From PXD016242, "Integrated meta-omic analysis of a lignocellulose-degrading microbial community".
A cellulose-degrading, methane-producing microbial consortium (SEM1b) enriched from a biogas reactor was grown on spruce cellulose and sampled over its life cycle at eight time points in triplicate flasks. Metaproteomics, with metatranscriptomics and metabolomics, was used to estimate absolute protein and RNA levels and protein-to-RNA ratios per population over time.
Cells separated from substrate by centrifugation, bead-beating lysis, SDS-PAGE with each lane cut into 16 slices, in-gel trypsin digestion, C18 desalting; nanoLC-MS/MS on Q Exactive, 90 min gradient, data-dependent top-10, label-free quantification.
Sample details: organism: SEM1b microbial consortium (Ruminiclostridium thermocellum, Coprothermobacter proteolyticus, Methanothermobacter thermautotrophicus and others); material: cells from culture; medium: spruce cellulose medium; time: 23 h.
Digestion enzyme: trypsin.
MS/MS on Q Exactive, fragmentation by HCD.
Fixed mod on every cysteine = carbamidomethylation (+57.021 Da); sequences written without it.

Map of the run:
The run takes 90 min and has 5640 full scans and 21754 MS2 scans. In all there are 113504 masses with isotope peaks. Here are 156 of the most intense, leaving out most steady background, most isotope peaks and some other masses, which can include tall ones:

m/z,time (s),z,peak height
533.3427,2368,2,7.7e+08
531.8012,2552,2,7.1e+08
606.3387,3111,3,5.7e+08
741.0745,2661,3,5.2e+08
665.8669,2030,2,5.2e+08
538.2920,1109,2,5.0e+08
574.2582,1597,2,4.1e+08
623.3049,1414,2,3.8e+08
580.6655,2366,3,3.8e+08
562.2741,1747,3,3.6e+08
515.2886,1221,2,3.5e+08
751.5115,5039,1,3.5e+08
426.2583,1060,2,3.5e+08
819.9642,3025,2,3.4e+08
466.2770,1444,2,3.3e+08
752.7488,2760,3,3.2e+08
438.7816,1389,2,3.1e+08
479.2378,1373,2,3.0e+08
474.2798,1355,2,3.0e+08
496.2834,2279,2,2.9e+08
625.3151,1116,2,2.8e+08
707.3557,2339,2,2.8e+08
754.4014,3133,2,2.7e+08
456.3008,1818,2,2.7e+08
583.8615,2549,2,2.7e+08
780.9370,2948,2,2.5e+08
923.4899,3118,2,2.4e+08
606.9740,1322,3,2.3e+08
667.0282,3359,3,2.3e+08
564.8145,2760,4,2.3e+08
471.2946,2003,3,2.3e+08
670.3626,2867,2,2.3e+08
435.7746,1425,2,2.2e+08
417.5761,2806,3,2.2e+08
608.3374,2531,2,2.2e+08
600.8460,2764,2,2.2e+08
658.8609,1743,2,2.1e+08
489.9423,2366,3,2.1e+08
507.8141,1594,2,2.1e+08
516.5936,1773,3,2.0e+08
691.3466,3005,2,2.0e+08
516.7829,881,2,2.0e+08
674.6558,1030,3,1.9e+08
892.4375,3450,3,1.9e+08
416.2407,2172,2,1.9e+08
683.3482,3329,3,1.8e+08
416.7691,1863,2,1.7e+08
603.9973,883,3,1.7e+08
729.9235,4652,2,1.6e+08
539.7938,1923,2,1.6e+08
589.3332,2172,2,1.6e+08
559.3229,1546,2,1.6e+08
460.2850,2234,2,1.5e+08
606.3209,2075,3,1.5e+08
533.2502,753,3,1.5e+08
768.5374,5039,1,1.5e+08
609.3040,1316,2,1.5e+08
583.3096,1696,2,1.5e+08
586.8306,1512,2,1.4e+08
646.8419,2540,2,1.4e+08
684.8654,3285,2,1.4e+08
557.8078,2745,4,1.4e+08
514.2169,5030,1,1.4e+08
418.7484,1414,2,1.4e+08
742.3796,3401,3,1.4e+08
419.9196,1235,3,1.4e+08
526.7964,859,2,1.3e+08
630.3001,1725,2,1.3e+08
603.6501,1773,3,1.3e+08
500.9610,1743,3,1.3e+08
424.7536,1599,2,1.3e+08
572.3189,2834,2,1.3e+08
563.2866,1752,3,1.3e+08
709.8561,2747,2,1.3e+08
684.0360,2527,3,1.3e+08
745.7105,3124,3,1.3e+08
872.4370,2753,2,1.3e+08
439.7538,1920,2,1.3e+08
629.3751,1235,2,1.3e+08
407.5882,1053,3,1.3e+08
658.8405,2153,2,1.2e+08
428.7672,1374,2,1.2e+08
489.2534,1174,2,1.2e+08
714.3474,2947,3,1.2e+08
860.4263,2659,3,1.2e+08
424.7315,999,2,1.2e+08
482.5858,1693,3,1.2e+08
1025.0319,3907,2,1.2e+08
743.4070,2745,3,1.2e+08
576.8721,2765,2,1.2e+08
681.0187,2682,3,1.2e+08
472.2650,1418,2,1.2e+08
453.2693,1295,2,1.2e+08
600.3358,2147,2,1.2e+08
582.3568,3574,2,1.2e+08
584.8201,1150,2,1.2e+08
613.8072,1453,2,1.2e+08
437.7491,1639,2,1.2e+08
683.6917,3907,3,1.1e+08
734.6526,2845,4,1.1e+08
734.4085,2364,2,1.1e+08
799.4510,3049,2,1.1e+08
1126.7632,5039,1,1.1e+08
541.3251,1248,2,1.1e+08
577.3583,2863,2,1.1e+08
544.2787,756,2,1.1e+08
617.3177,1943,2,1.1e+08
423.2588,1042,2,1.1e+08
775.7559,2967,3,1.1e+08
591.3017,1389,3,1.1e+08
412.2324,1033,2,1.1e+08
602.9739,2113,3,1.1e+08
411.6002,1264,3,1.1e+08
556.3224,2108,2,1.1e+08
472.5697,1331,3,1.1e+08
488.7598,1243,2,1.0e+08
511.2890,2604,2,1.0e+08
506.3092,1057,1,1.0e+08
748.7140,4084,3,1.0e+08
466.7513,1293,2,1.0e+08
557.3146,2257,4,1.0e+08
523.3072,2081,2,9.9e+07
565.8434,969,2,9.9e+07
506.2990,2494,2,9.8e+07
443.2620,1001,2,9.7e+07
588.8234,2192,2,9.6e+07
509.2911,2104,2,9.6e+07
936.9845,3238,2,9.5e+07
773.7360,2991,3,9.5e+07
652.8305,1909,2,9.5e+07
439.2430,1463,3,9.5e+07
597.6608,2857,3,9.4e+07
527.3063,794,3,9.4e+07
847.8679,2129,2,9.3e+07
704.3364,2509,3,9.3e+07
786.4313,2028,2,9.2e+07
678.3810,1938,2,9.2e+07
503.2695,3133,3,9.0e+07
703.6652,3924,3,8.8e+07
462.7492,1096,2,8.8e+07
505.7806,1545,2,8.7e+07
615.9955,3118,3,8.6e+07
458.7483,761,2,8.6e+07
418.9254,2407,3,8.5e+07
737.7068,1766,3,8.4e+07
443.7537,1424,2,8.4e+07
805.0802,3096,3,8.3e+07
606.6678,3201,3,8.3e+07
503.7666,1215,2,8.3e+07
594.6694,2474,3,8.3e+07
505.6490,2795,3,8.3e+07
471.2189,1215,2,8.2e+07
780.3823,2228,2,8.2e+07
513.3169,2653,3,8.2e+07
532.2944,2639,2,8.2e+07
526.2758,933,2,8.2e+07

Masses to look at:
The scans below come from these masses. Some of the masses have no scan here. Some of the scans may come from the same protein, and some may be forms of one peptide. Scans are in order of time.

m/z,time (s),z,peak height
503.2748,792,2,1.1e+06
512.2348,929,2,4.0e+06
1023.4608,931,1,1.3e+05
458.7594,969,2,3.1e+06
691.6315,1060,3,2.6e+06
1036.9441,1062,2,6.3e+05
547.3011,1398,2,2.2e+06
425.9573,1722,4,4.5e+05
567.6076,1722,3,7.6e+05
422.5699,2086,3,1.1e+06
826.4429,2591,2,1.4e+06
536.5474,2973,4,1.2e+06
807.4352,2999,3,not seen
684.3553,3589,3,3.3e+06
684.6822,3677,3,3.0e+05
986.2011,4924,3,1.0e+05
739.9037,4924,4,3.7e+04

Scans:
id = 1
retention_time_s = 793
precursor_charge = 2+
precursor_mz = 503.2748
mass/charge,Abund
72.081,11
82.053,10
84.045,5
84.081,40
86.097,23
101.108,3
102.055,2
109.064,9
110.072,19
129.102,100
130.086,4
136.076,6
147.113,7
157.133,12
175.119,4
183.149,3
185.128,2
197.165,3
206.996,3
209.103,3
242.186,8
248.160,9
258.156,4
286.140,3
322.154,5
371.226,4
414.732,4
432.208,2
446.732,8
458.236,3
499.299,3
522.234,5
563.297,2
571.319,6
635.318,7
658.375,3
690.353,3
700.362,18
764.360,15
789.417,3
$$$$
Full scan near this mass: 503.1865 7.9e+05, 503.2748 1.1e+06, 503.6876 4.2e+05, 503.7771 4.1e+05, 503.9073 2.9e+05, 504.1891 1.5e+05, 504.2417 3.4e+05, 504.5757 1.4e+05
Assignments:
- y1, 175.119
- y2, 322.154
- y4, 522.234
- y5, 635.318
- y6, 764.360
- y7 2+, 446.732
- b2, 242.186
- b3, 371.226
- y2-CH4SO, 258.156
- y4-CH4SO, 458.236
- y5-CH4SO, 571.319
- y6-CH4SO, 700.362
- y7-CH4SO 2+, 414.732
- imm(E-H2O), 84.045
- imm(K-NH3), 84.081
- imm(L/I), 86.097
- imm(K), 101.108
- imm(E), 102.055
Peptide call: LKELAEM[Oxidation]R
How sure: 0.99
Next best: none in contention
Protein: Glucose-1-phosphate adenylyltransferase, GlgD subunit (Cthe_3167, A3DK83, Acetivibrio thermocellus)

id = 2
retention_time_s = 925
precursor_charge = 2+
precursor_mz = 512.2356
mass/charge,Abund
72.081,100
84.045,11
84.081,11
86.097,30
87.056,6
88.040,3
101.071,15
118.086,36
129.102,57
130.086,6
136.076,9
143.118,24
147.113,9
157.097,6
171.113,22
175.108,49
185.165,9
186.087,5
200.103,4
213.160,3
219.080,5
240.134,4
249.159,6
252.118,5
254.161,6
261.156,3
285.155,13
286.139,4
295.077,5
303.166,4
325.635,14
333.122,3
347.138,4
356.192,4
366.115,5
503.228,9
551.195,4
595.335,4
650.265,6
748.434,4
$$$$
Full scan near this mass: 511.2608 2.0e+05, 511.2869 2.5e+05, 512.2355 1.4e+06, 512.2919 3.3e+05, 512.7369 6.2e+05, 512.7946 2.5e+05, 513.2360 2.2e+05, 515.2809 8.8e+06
Assignments:
- y1, 118.086
- y2, 175.108
- y3, 303.166
- b2, 171.113
- b3, 285.155
- b4, 356.192
- b5, 503.228
- b6, 650.265
- y2-H2O, 157.097
- y3-NH3, 286.139
- a2, 143.118
- int AN, 186.087
- int AQ, 200.103
- int AM[Oxidation], 219.080
- int M[Oxidation]M[Oxidation], 295.077
- int NAM[Oxidation], 333.122
- int M[Oxidation]AQ, 347.138
- int AM[Oxidation]M[Oxidation], 366.115
- imm(V), 72.081
- imm(Q-NH3), 84.045
- imm(N), 87.056
- imm(Q), 101.071
Peptide call: VANAM[Oxidation]M[Oxidation]AQGV
How sure: 0.99
Next best: none in contention
Protein: Glutamate dehydrogenase (Cthe_0374, A3DCD3, Acetivibrio thermocellus)

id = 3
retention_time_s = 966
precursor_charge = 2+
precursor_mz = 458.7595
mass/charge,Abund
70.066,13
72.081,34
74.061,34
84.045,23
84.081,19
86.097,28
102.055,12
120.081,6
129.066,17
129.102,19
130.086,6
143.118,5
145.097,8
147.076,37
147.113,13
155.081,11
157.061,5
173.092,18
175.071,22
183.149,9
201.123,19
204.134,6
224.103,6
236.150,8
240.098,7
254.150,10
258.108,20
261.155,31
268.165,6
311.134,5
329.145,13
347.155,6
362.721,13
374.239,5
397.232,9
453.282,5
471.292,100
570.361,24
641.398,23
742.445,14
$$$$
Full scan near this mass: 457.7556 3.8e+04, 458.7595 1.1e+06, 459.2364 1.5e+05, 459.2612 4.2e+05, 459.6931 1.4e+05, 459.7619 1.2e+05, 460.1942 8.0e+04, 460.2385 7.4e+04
Assignments:
- y1, 147.113
- y2, 204.134
- y3, 261.155
- y4, 374.239
- y5, 471.292
- y5 2+, 236.150
- y6, 570.361
- y7, 641.398
- y8, 742.445
- b2, 175.071
- b4, 347.155
- y1-H2O, 129.102
- y1-NH3, 130.086
- y8-H2O 2+, 362.721
- b2-H2O, 157.061
- b3-H2O, 258.108
- b4-H2O, 329.145
- a2, 147.076
- int TA-CO, 145.097
- int TA-H2O, 155.081
- int TA, 173.092
- int AVP, 268.165
- imm(P), 70.066
- imm(V), 72.081
- imm(T), 74.061
- imm(K-NH3), 84.081
- imm(L/I), 86.097
Peptide call: SSTAVPIGGK
How sure: 0.99
Next best: none in contention
Protein: Glucose-1-phosphate adenylyltransferase, GlgD subunit (Cthe_3167, A3DK83, Acetivibrio thermocellus)

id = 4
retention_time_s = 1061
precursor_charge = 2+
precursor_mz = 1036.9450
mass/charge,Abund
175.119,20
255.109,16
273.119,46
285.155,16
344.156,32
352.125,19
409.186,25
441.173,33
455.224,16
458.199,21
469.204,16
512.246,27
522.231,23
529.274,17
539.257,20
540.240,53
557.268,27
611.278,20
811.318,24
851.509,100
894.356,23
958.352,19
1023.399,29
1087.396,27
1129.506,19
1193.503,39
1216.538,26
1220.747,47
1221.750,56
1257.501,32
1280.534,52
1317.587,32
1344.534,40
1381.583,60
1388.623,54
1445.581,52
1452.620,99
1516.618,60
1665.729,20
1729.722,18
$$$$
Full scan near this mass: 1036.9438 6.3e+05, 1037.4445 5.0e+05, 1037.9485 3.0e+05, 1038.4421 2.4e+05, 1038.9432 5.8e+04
Assignments:
- y1, 175.119
- y3, 409.186
- y6, 811.318
- y7, 958.352
- y8, 1087.396
- y10, 1257.501
- y11, 1344.534
- y12, 1445.581
- y13, 1516.618
- y16, 1729.722
- b3, 273.119
- b4, 344.156
- b6, 458.199
- b7, 557.268
- y7-CH4SO, 894.356
- y8-CH4SO, 1023.399
- y10-CH4SO, 1193.503
- y11-CH4SO, 1280.534
- y12-CH4SO, 1381.583
- y13-CH4SO, 1452.620
- y16-CH4SO, 1665.729
- b3-H2O, 255.109
- b6-NH3, 441.173
- b7-H2O, 539.257
- b7-NH3, 540.240
- b8-NH3, 611.278
- a7, 529.274
- int AGGV, 285.155
Peptide call: ASNAGGVATSGLEM[Oxidation]CQNSM[Oxidation]R
How sure: 0.99
Next best: none in contention
Protein: Glutamate dehydrogenase (Cthe_0374, A3DCD3, Acetivibrio thermocellus)

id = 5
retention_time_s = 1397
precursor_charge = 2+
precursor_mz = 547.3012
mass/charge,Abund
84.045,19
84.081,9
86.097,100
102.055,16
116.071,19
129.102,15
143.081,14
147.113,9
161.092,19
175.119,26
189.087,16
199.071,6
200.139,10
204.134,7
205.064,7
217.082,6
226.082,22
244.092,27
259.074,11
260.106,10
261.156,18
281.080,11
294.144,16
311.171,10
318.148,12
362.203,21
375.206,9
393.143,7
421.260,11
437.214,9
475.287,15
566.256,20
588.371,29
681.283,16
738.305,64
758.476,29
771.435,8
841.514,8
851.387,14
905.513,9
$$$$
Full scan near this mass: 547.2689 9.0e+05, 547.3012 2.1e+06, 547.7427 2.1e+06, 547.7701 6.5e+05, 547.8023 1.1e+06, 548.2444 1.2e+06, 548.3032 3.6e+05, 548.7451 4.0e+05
Assignments:
- y1, 147.113
- y2, 204.134
- y3, 261.156
- y4, 362.203
- y5, 475.287
- y6, 588.371
- y8, 758.476
- y9, 905.513
- b2, 189.087
- b4, 393.143
- y1-H2O, 129.102
- y9-CH4SO, 841.514
- a2, 161.092
- int M[Oxidation]GI, 318.148
- imm(K-NH3), 84.081
- imm(L/I), 86.097
Peptide call: STM[Oxidation]GIILTGGK
How sure: 0.99
Next best: none in contention
Protein: Glucose-1-phosphate adenylyltransferase, GlgD subunit (Cthe_3167, A3DK83, Acetivibrio thermocellus)

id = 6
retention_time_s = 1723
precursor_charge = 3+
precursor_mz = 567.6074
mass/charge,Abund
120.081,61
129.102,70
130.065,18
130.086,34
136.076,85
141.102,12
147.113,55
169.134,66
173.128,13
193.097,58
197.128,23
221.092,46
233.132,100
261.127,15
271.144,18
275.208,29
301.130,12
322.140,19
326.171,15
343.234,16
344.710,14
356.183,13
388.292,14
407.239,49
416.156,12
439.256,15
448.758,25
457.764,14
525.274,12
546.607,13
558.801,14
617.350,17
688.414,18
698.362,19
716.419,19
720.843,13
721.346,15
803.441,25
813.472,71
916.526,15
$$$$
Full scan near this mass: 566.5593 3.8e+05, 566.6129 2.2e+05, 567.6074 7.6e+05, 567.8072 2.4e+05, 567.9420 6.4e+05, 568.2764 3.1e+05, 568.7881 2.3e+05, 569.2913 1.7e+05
Assignments:
- y1, 147.113
- y2, 275.208
- y3, 388.292
- y5, 688.414
- y5 2+, 344.710
- y6, 803.441
- y7, 916.526
- y11 2+, 720.843
- b2, 261.127
- y1-H2O, 129.102
- y1-NH3, 130.086
- b2-CH4SO, 197.128
- a2, 233.132
- int YH, 301.130
- int DYH, 416.156
- imm(F), 120.081
- imm(Y), 136.076
- y11 2+ isotope, 721.346
Peptide call: M[Oxidation]LFDDM[Oxidation]LDYHIKK
How sure: 0.99
Next best: none in contention
Protein: Glucose-1-phosphate adenylyltransferase, GlgD subunit (Cthe_3167, A3DK83, Acetivibrio thermocellus)

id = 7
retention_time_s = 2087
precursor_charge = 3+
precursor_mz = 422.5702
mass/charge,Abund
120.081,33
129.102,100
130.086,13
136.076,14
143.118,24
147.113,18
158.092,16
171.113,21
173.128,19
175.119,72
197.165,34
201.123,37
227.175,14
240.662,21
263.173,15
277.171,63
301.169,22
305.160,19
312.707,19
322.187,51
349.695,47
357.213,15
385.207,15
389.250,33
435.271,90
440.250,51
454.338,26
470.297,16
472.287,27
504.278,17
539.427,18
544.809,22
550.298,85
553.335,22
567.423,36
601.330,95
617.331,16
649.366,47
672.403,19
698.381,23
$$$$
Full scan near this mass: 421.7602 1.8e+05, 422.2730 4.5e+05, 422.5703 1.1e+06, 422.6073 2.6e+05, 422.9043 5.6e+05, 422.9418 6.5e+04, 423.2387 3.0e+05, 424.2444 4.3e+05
Assignments:
- y1, 175.119
- y2, 322.187
- y3, 435.271
- y4, 550.298
- y5, 649.366
- b3, 357.213
- b4, 470.297
- b5, 617.331
- y1-NH3, 158.092
- y2-NH3, 305.160
- b5-CH4SO, 553.335
- b6-H2O 2+, 349.695
- imm(F), 120.081
Peptide call: LKDIM[Oxidation]VN[Deamidated]IFR
How sure: 0.98
Next best: none in contention
Protein: Glutamate dehydrogenase (Cthe_0374, A3DCD3, Acetivibrio thermocellus)

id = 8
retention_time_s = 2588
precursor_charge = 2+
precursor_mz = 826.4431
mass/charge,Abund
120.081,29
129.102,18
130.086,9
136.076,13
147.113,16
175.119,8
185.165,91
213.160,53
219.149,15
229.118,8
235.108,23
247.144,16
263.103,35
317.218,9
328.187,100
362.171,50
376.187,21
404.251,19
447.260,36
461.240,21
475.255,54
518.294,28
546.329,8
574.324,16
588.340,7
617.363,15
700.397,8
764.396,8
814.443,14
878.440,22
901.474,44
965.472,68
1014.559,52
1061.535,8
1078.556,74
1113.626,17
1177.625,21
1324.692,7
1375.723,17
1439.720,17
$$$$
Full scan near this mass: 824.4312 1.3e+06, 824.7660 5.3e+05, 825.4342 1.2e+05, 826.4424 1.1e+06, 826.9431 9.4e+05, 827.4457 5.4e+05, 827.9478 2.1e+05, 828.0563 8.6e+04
Assignments:
- y1, 147.113
- y3, 317.218
- y4, 404.251
- y5, 518.294
- y6, 617.363
- y7, 764.396
- y8, 878.440
- y9, 965.472
- y10, 1078.556
- y11, 1177.625
- y12, 1324.692
- y13, 1439.720
- b2, 213.160
- b3, 328.187
- b4, 475.255
- b5, 574.324
- y1-H2O, 129.102
- y1-NH3, 130.086
- y7-CH4SO, 700.397
- y8-CH4SO, 814.443
- y9-CH4SO, 901.474
- y10-CH4SO, 1014.559
- y10-NH3, 1061.535
- y11-CH4SO, 1113.626
- y13-CH4SO, 1375.723
- a2, 185.165
- a4, 447.260
- a5, 546.329
- int FV-CO, 219.149
- int ID, 229.118
- int DF-CO, 235.108
- int FV, 247.144
- int DF, 263.103
- int DFV, 362.171
- int IDF, 376.187
- imm(F), 120.081
Peptide call: VIDFVLSNM[Oxidation]VNSGIK
How sure: 0.99
Next best: none in contention
Protein: Glucose-1-phosphate adenylyltransferase, GlgD subunit (Cthe_3167, A3DK83, Acetivibrio thermocellus)

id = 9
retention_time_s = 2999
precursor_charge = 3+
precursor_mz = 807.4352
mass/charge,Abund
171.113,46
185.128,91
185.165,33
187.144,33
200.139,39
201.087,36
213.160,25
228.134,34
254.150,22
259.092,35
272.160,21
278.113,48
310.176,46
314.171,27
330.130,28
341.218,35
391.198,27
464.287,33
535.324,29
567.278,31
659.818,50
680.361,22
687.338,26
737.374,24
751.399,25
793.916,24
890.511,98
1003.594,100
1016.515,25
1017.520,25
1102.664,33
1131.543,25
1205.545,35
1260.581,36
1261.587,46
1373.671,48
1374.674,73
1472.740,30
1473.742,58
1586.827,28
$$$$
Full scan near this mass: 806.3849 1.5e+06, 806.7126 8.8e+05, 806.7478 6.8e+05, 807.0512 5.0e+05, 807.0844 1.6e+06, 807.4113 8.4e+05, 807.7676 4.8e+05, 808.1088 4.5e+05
Assignments:
- y4, 464.287
- y5, 535.324
- y9, 890.511
- y10, 1003.594
- y11, 1102.664
- b2, 171.113
- b11, 1205.545
- b12 2+, 659.818
- y19-NH3 2+, 1017.520
- int VLGA, 341.218
Peptide call: AVAKEYGQEDNLVLGANIAGFLK
How sure: 0.90
Next best: none in contention
Protein: Glutamate dehydrogenase (Cthe_0374, A3DCD3, Acetivibrio thermocellus)
Looks chimeric with: IAEEYNLLVIEDGAHALGAEYK (3+, m/z 806.75): b2 185.128, y2 310.176, b3 314.171, y5 567.278, y6 680.361, y7 751.399, y10 1016.515, y11 1131.543, y12 1260.581, y13 1373.671, y14 1472.740

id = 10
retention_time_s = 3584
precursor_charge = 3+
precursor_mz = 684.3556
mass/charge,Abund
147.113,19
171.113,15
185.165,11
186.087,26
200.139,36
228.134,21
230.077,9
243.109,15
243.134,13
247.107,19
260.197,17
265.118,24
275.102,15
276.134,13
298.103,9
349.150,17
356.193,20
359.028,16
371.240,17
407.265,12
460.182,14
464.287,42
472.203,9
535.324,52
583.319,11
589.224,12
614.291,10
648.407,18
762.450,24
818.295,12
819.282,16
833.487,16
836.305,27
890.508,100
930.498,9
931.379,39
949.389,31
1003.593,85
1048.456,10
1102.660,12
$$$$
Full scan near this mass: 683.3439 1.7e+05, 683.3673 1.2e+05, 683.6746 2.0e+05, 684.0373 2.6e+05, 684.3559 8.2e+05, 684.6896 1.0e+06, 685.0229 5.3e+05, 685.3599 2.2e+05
Compared with scan 9, this peptide measures about 369.24 Da lighter. The peaks in common include that scan's y4, y5, y9, y10 and y11. Shifted by that mass: scan 9's b11 to 836.305 (b7 here).
Assignments:
- y1, 147.113
- y2, 260.197
- y3, 407.265
- y4, 464.287
- y5, 535.324
- y6, 648.407
- y7, 762.450
- y8, 833.487
- y9, 890.508
- y10, 1003.593
- y11, 1102.660
- b7, 836.305
- b8, 949.389
- b9, 1048.456
- b2-H2O, 275.102
- b4-H2O, 460.182
- b5-H2O, 589.224
- b7-H2O, 818.295
- b7-NH3, 819.282
- b8-H2O, 931.379
- a2, 265.118
- int LG, 171.113
- int GQ, 186.087
- int NL-CO, 200.139
- int NL, 228.134
- int DN, 230.077
- int GAN, 243.109
- int AGF, 276.134
- int YGQ, 349.150
- int LGAN, 356.193
- int EDNL, 472.203
Peptide call: EYGQEDNLVLGANIAGFLK
How sure: 0.99
Next best: none in contention
Protein: Glutamate dehydrogenase (Cthe_0374, A3DCD3, Acetivibrio thermocellus)

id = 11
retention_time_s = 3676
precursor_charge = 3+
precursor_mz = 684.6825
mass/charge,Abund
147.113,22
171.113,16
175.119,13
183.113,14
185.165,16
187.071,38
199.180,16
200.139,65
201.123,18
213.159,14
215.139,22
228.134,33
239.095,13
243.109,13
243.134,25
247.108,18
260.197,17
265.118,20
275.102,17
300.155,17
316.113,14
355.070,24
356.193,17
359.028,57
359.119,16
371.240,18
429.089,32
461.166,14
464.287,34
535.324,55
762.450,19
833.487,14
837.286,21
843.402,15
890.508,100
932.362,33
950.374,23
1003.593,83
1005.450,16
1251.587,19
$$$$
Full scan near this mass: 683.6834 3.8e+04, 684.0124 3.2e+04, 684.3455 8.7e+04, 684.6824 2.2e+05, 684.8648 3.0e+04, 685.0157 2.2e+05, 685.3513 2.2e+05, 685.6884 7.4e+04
Relative to scan 10, the neutral mass is about 0.98 Da heavier. Shared peaks include that scan's y1, y2, y4, y5, y7, y8, y9 and y10. Moved by the same mass: scan 10's b7 to 837.286, b8 to 950.374.
Assignments:
- y1, 147.113
- y2, 260.197
- y4, 464.287
- y5, 535.324
- y7, 762.450
- y8, 833.487
- y9, 890.508
- y10, 1003.593
- b7, 837.286
- b8, 950.374
- b2-H2O, 275.102
- b4-H2O, 461.166
- b8-H2O, 932.362
- a2, 265.118
- int LG, 171.113
- int LV-CO, 185.165
- int GQ[Deamidated], 187.071
- int NL-CO, 200.139
- int LV, 213.159
- int NL, 228.134
- int GAN, 243.109
- int GQ[Deamidated]E, 316.113
- int LGAN, 356.193
- int EDN, 359.119
Peptide call: EYGQ[Deamidated]EDNLVLGANIAGFLK
How sure: 0.80
Next best: EYGQEDN[Deamidated]LVLGANIAGFLK (prob. 0.15)
Too few site-determining ions to place the modification firmly.
Protein: Glutamate dehydrogenase (Cthe_0374, A3DCD3, Acetivibrio thermocellus)

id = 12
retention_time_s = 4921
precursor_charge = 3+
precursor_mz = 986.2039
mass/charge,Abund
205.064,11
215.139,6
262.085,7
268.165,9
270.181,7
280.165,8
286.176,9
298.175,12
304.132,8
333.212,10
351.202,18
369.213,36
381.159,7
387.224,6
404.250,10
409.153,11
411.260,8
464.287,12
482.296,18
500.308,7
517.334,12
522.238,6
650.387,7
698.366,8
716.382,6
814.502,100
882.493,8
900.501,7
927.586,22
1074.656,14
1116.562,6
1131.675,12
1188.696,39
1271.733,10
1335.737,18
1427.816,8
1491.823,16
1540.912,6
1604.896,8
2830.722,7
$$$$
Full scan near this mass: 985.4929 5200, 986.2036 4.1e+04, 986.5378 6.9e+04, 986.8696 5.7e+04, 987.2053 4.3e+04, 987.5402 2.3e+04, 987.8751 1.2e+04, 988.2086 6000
Assignments:
- y3, 333.212
- y4, 404.250
- y5, 517.334
- y8, 814.502
- y9, 927.586
- y10, 1074.656
- y11, 1131.675
- y12, 1188.696
- y13, 1335.737
- y15, 1491.823
- y16, 1604.896
- b3, 286.176
- b4, 387.224
- b5, 500.308
- b7, 716.382
- b9, 900.501
- y13-CH4SO, 1271.733
- y15-CH4SO, 1427.816
- y16-CH4SO, 1540.912
- b3-H2O, 268.165
- b4-H2O, 369.213
- b5-H2O, 482.296
- b7-H2O, 698.366
- b9-H2O, 882.493
- b11-H2O, 1116.562
- int M[Oxidation]G, 205.064
- int LT, 215.139
- int M[Oxidation]GG, 262.085
- int LGV, 270.181
- int IPS-H2O, 280.165
- int IPS, 298.175
- int GVM[Oxidation], 304.132
- int M[Oxidation]GGF, 409.153
- int IPSI, 411.260
Peptide call: ALTTITDLASM[Oxidation]FALGVM[Oxidation]GGFIPSILASVK
How sure: 0.99
Next best: none in contention
Protein: PTS system fructose/mannose-specific IIC component (COPRO5265_1497, B5Y675, Coprothermobacter proteolyticus)

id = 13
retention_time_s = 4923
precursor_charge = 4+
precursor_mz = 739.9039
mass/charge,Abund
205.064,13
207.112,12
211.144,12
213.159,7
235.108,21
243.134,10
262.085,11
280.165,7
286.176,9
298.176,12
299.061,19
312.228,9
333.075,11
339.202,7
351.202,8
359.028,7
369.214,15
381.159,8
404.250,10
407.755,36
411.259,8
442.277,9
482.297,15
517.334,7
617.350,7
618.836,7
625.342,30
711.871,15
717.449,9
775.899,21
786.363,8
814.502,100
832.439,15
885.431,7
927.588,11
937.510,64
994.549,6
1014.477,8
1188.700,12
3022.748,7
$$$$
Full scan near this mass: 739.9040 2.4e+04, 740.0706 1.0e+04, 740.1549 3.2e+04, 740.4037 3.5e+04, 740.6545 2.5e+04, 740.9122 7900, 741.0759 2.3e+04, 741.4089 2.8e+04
The same neutral mass as scan 12, at another charge and at about the same time. Recurring here: scan 12's b3, y4, y5, y8, y9 and y12.
Assignments:
- y4, 404.250
- y5, 517.334
- y7, 717.449
- y8, 814.502
- y8 2+, 407.755
- y9, 927.588
- y12, 1188.700
- b3, 286.176
- b4-H2O, 369.214
- b5-H2O, 482.297
- int M[Oxidation]GG, 262.085
- int IPS-H2O, 280.165
- int IPS, 298.176
- int IPSI, 411.259
Peptide call: ALTTITDLASM[Oxidation]FALGVM[Oxidation]GGFIPSILASVK
How sure: 0.90
Next best: none in contention
Protein: PTS system fructose/mannose-specific IIC component (COPRO5265_1497, B5Y675, Coprothermobacter proteolyticus)

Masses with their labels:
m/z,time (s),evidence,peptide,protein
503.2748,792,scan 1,LKELAEM[Oxidation]R,"Glucose-1-phosphate adenylyltransferase, GlgD subunit (A3DK83)"
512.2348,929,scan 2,VANAM[Oxidation]M[Oxidation]AQGV,Glutamate dehydrogenase (A3DCD3)
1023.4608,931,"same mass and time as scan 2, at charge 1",VANAM[Oxidation]M[Oxidation]AQGV,Glutamate dehydrogenase (A3DCD3)
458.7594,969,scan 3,SSTAVPIGGK,"Glucose-1-phosphate adenylyltransferase, GlgD subunit (A3DK83)"
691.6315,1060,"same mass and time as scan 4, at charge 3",ASNAGGVATSGLEM[Oxidation]CQNSM[Oxidation]R,Glutamate dehydrogenase (A3DCD3)
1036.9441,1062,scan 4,ASNAGGVATSGLEM[Oxidation]CQNSM[Oxidation]R,Glutamate dehydrogenase (A3DCD3)
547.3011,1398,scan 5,STM[Oxidation]GIILTGGK,"Glucose-1-phosphate adenylyltransferase, GlgD subunit (A3DK83)"
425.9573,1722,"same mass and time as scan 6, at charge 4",M[Oxidation]LFDDM[Oxidation]LDYHIKK,"Glucose-1-phosphate adenylyltransferase, GlgD subunit (A3DK83)"
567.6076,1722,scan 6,M[Oxidation]LFDDM[Oxidation]LDYHIKK,"Glucose-1-phosphate adenylyltransferase, GlgD subunit (A3DK83)"
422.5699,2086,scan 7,LKDIM[Oxidation]VN[Deamidated]IFR,Glutamate dehydrogenase (A3DCD3)
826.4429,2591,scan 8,VIDFVLSNM[Oxidation]VNSGIK,"Glucose-1-phosphate adenylyltransferase, GlgD subunit (A3DK83)"
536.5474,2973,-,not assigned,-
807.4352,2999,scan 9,AVAKEYGQEDNLVLGANIAGFLK,Glutamate dehydrogenase (A3DCD3)
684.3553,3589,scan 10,EYGQEDNLVLGANIAGFLK,Glutamate dehydrogenase (A3DCD3)
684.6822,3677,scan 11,EYGQ[Deamidated]EDNLVLGANIAGFLK (site uncertain),Glutamate dehydrogenase (A3DCD3)
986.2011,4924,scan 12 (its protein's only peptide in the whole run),ALTTITDLASM[Oxidation]FALGVM[Oxidation]GGFIPSILASVK,PTS system fructose/mannose-specific IIC component (B5Y675) (rests on one peptide)
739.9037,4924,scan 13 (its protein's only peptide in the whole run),ALTTITDLASM[Oxidation]FALGVM[Oxidation]GGFIPSILASVK,PTS system fructose/mannose-specific IIC component (B5Y675) (rests on one peptide)

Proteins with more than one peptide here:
- Scans 1, 3, 5, 6 and 8: 5 peptides of Glucose-1-phosphate adenylyltransferase, GlgD subunit (Cthe_3167, A3DK83, Acetivibrio thermocellus). These scans cover residues 3-13, 17-34, 37-51 and 131-143 of its 373 residues.
- Scans 2, 4, 7, 9, 10 and 11: 5 peptides of Glutamate dehydrogenase (Cthe_0374, A3DCD3, Acetivibrio thermocellus). These scans cover residues 368-387, 399-408 and 412-444 of its 444 residues.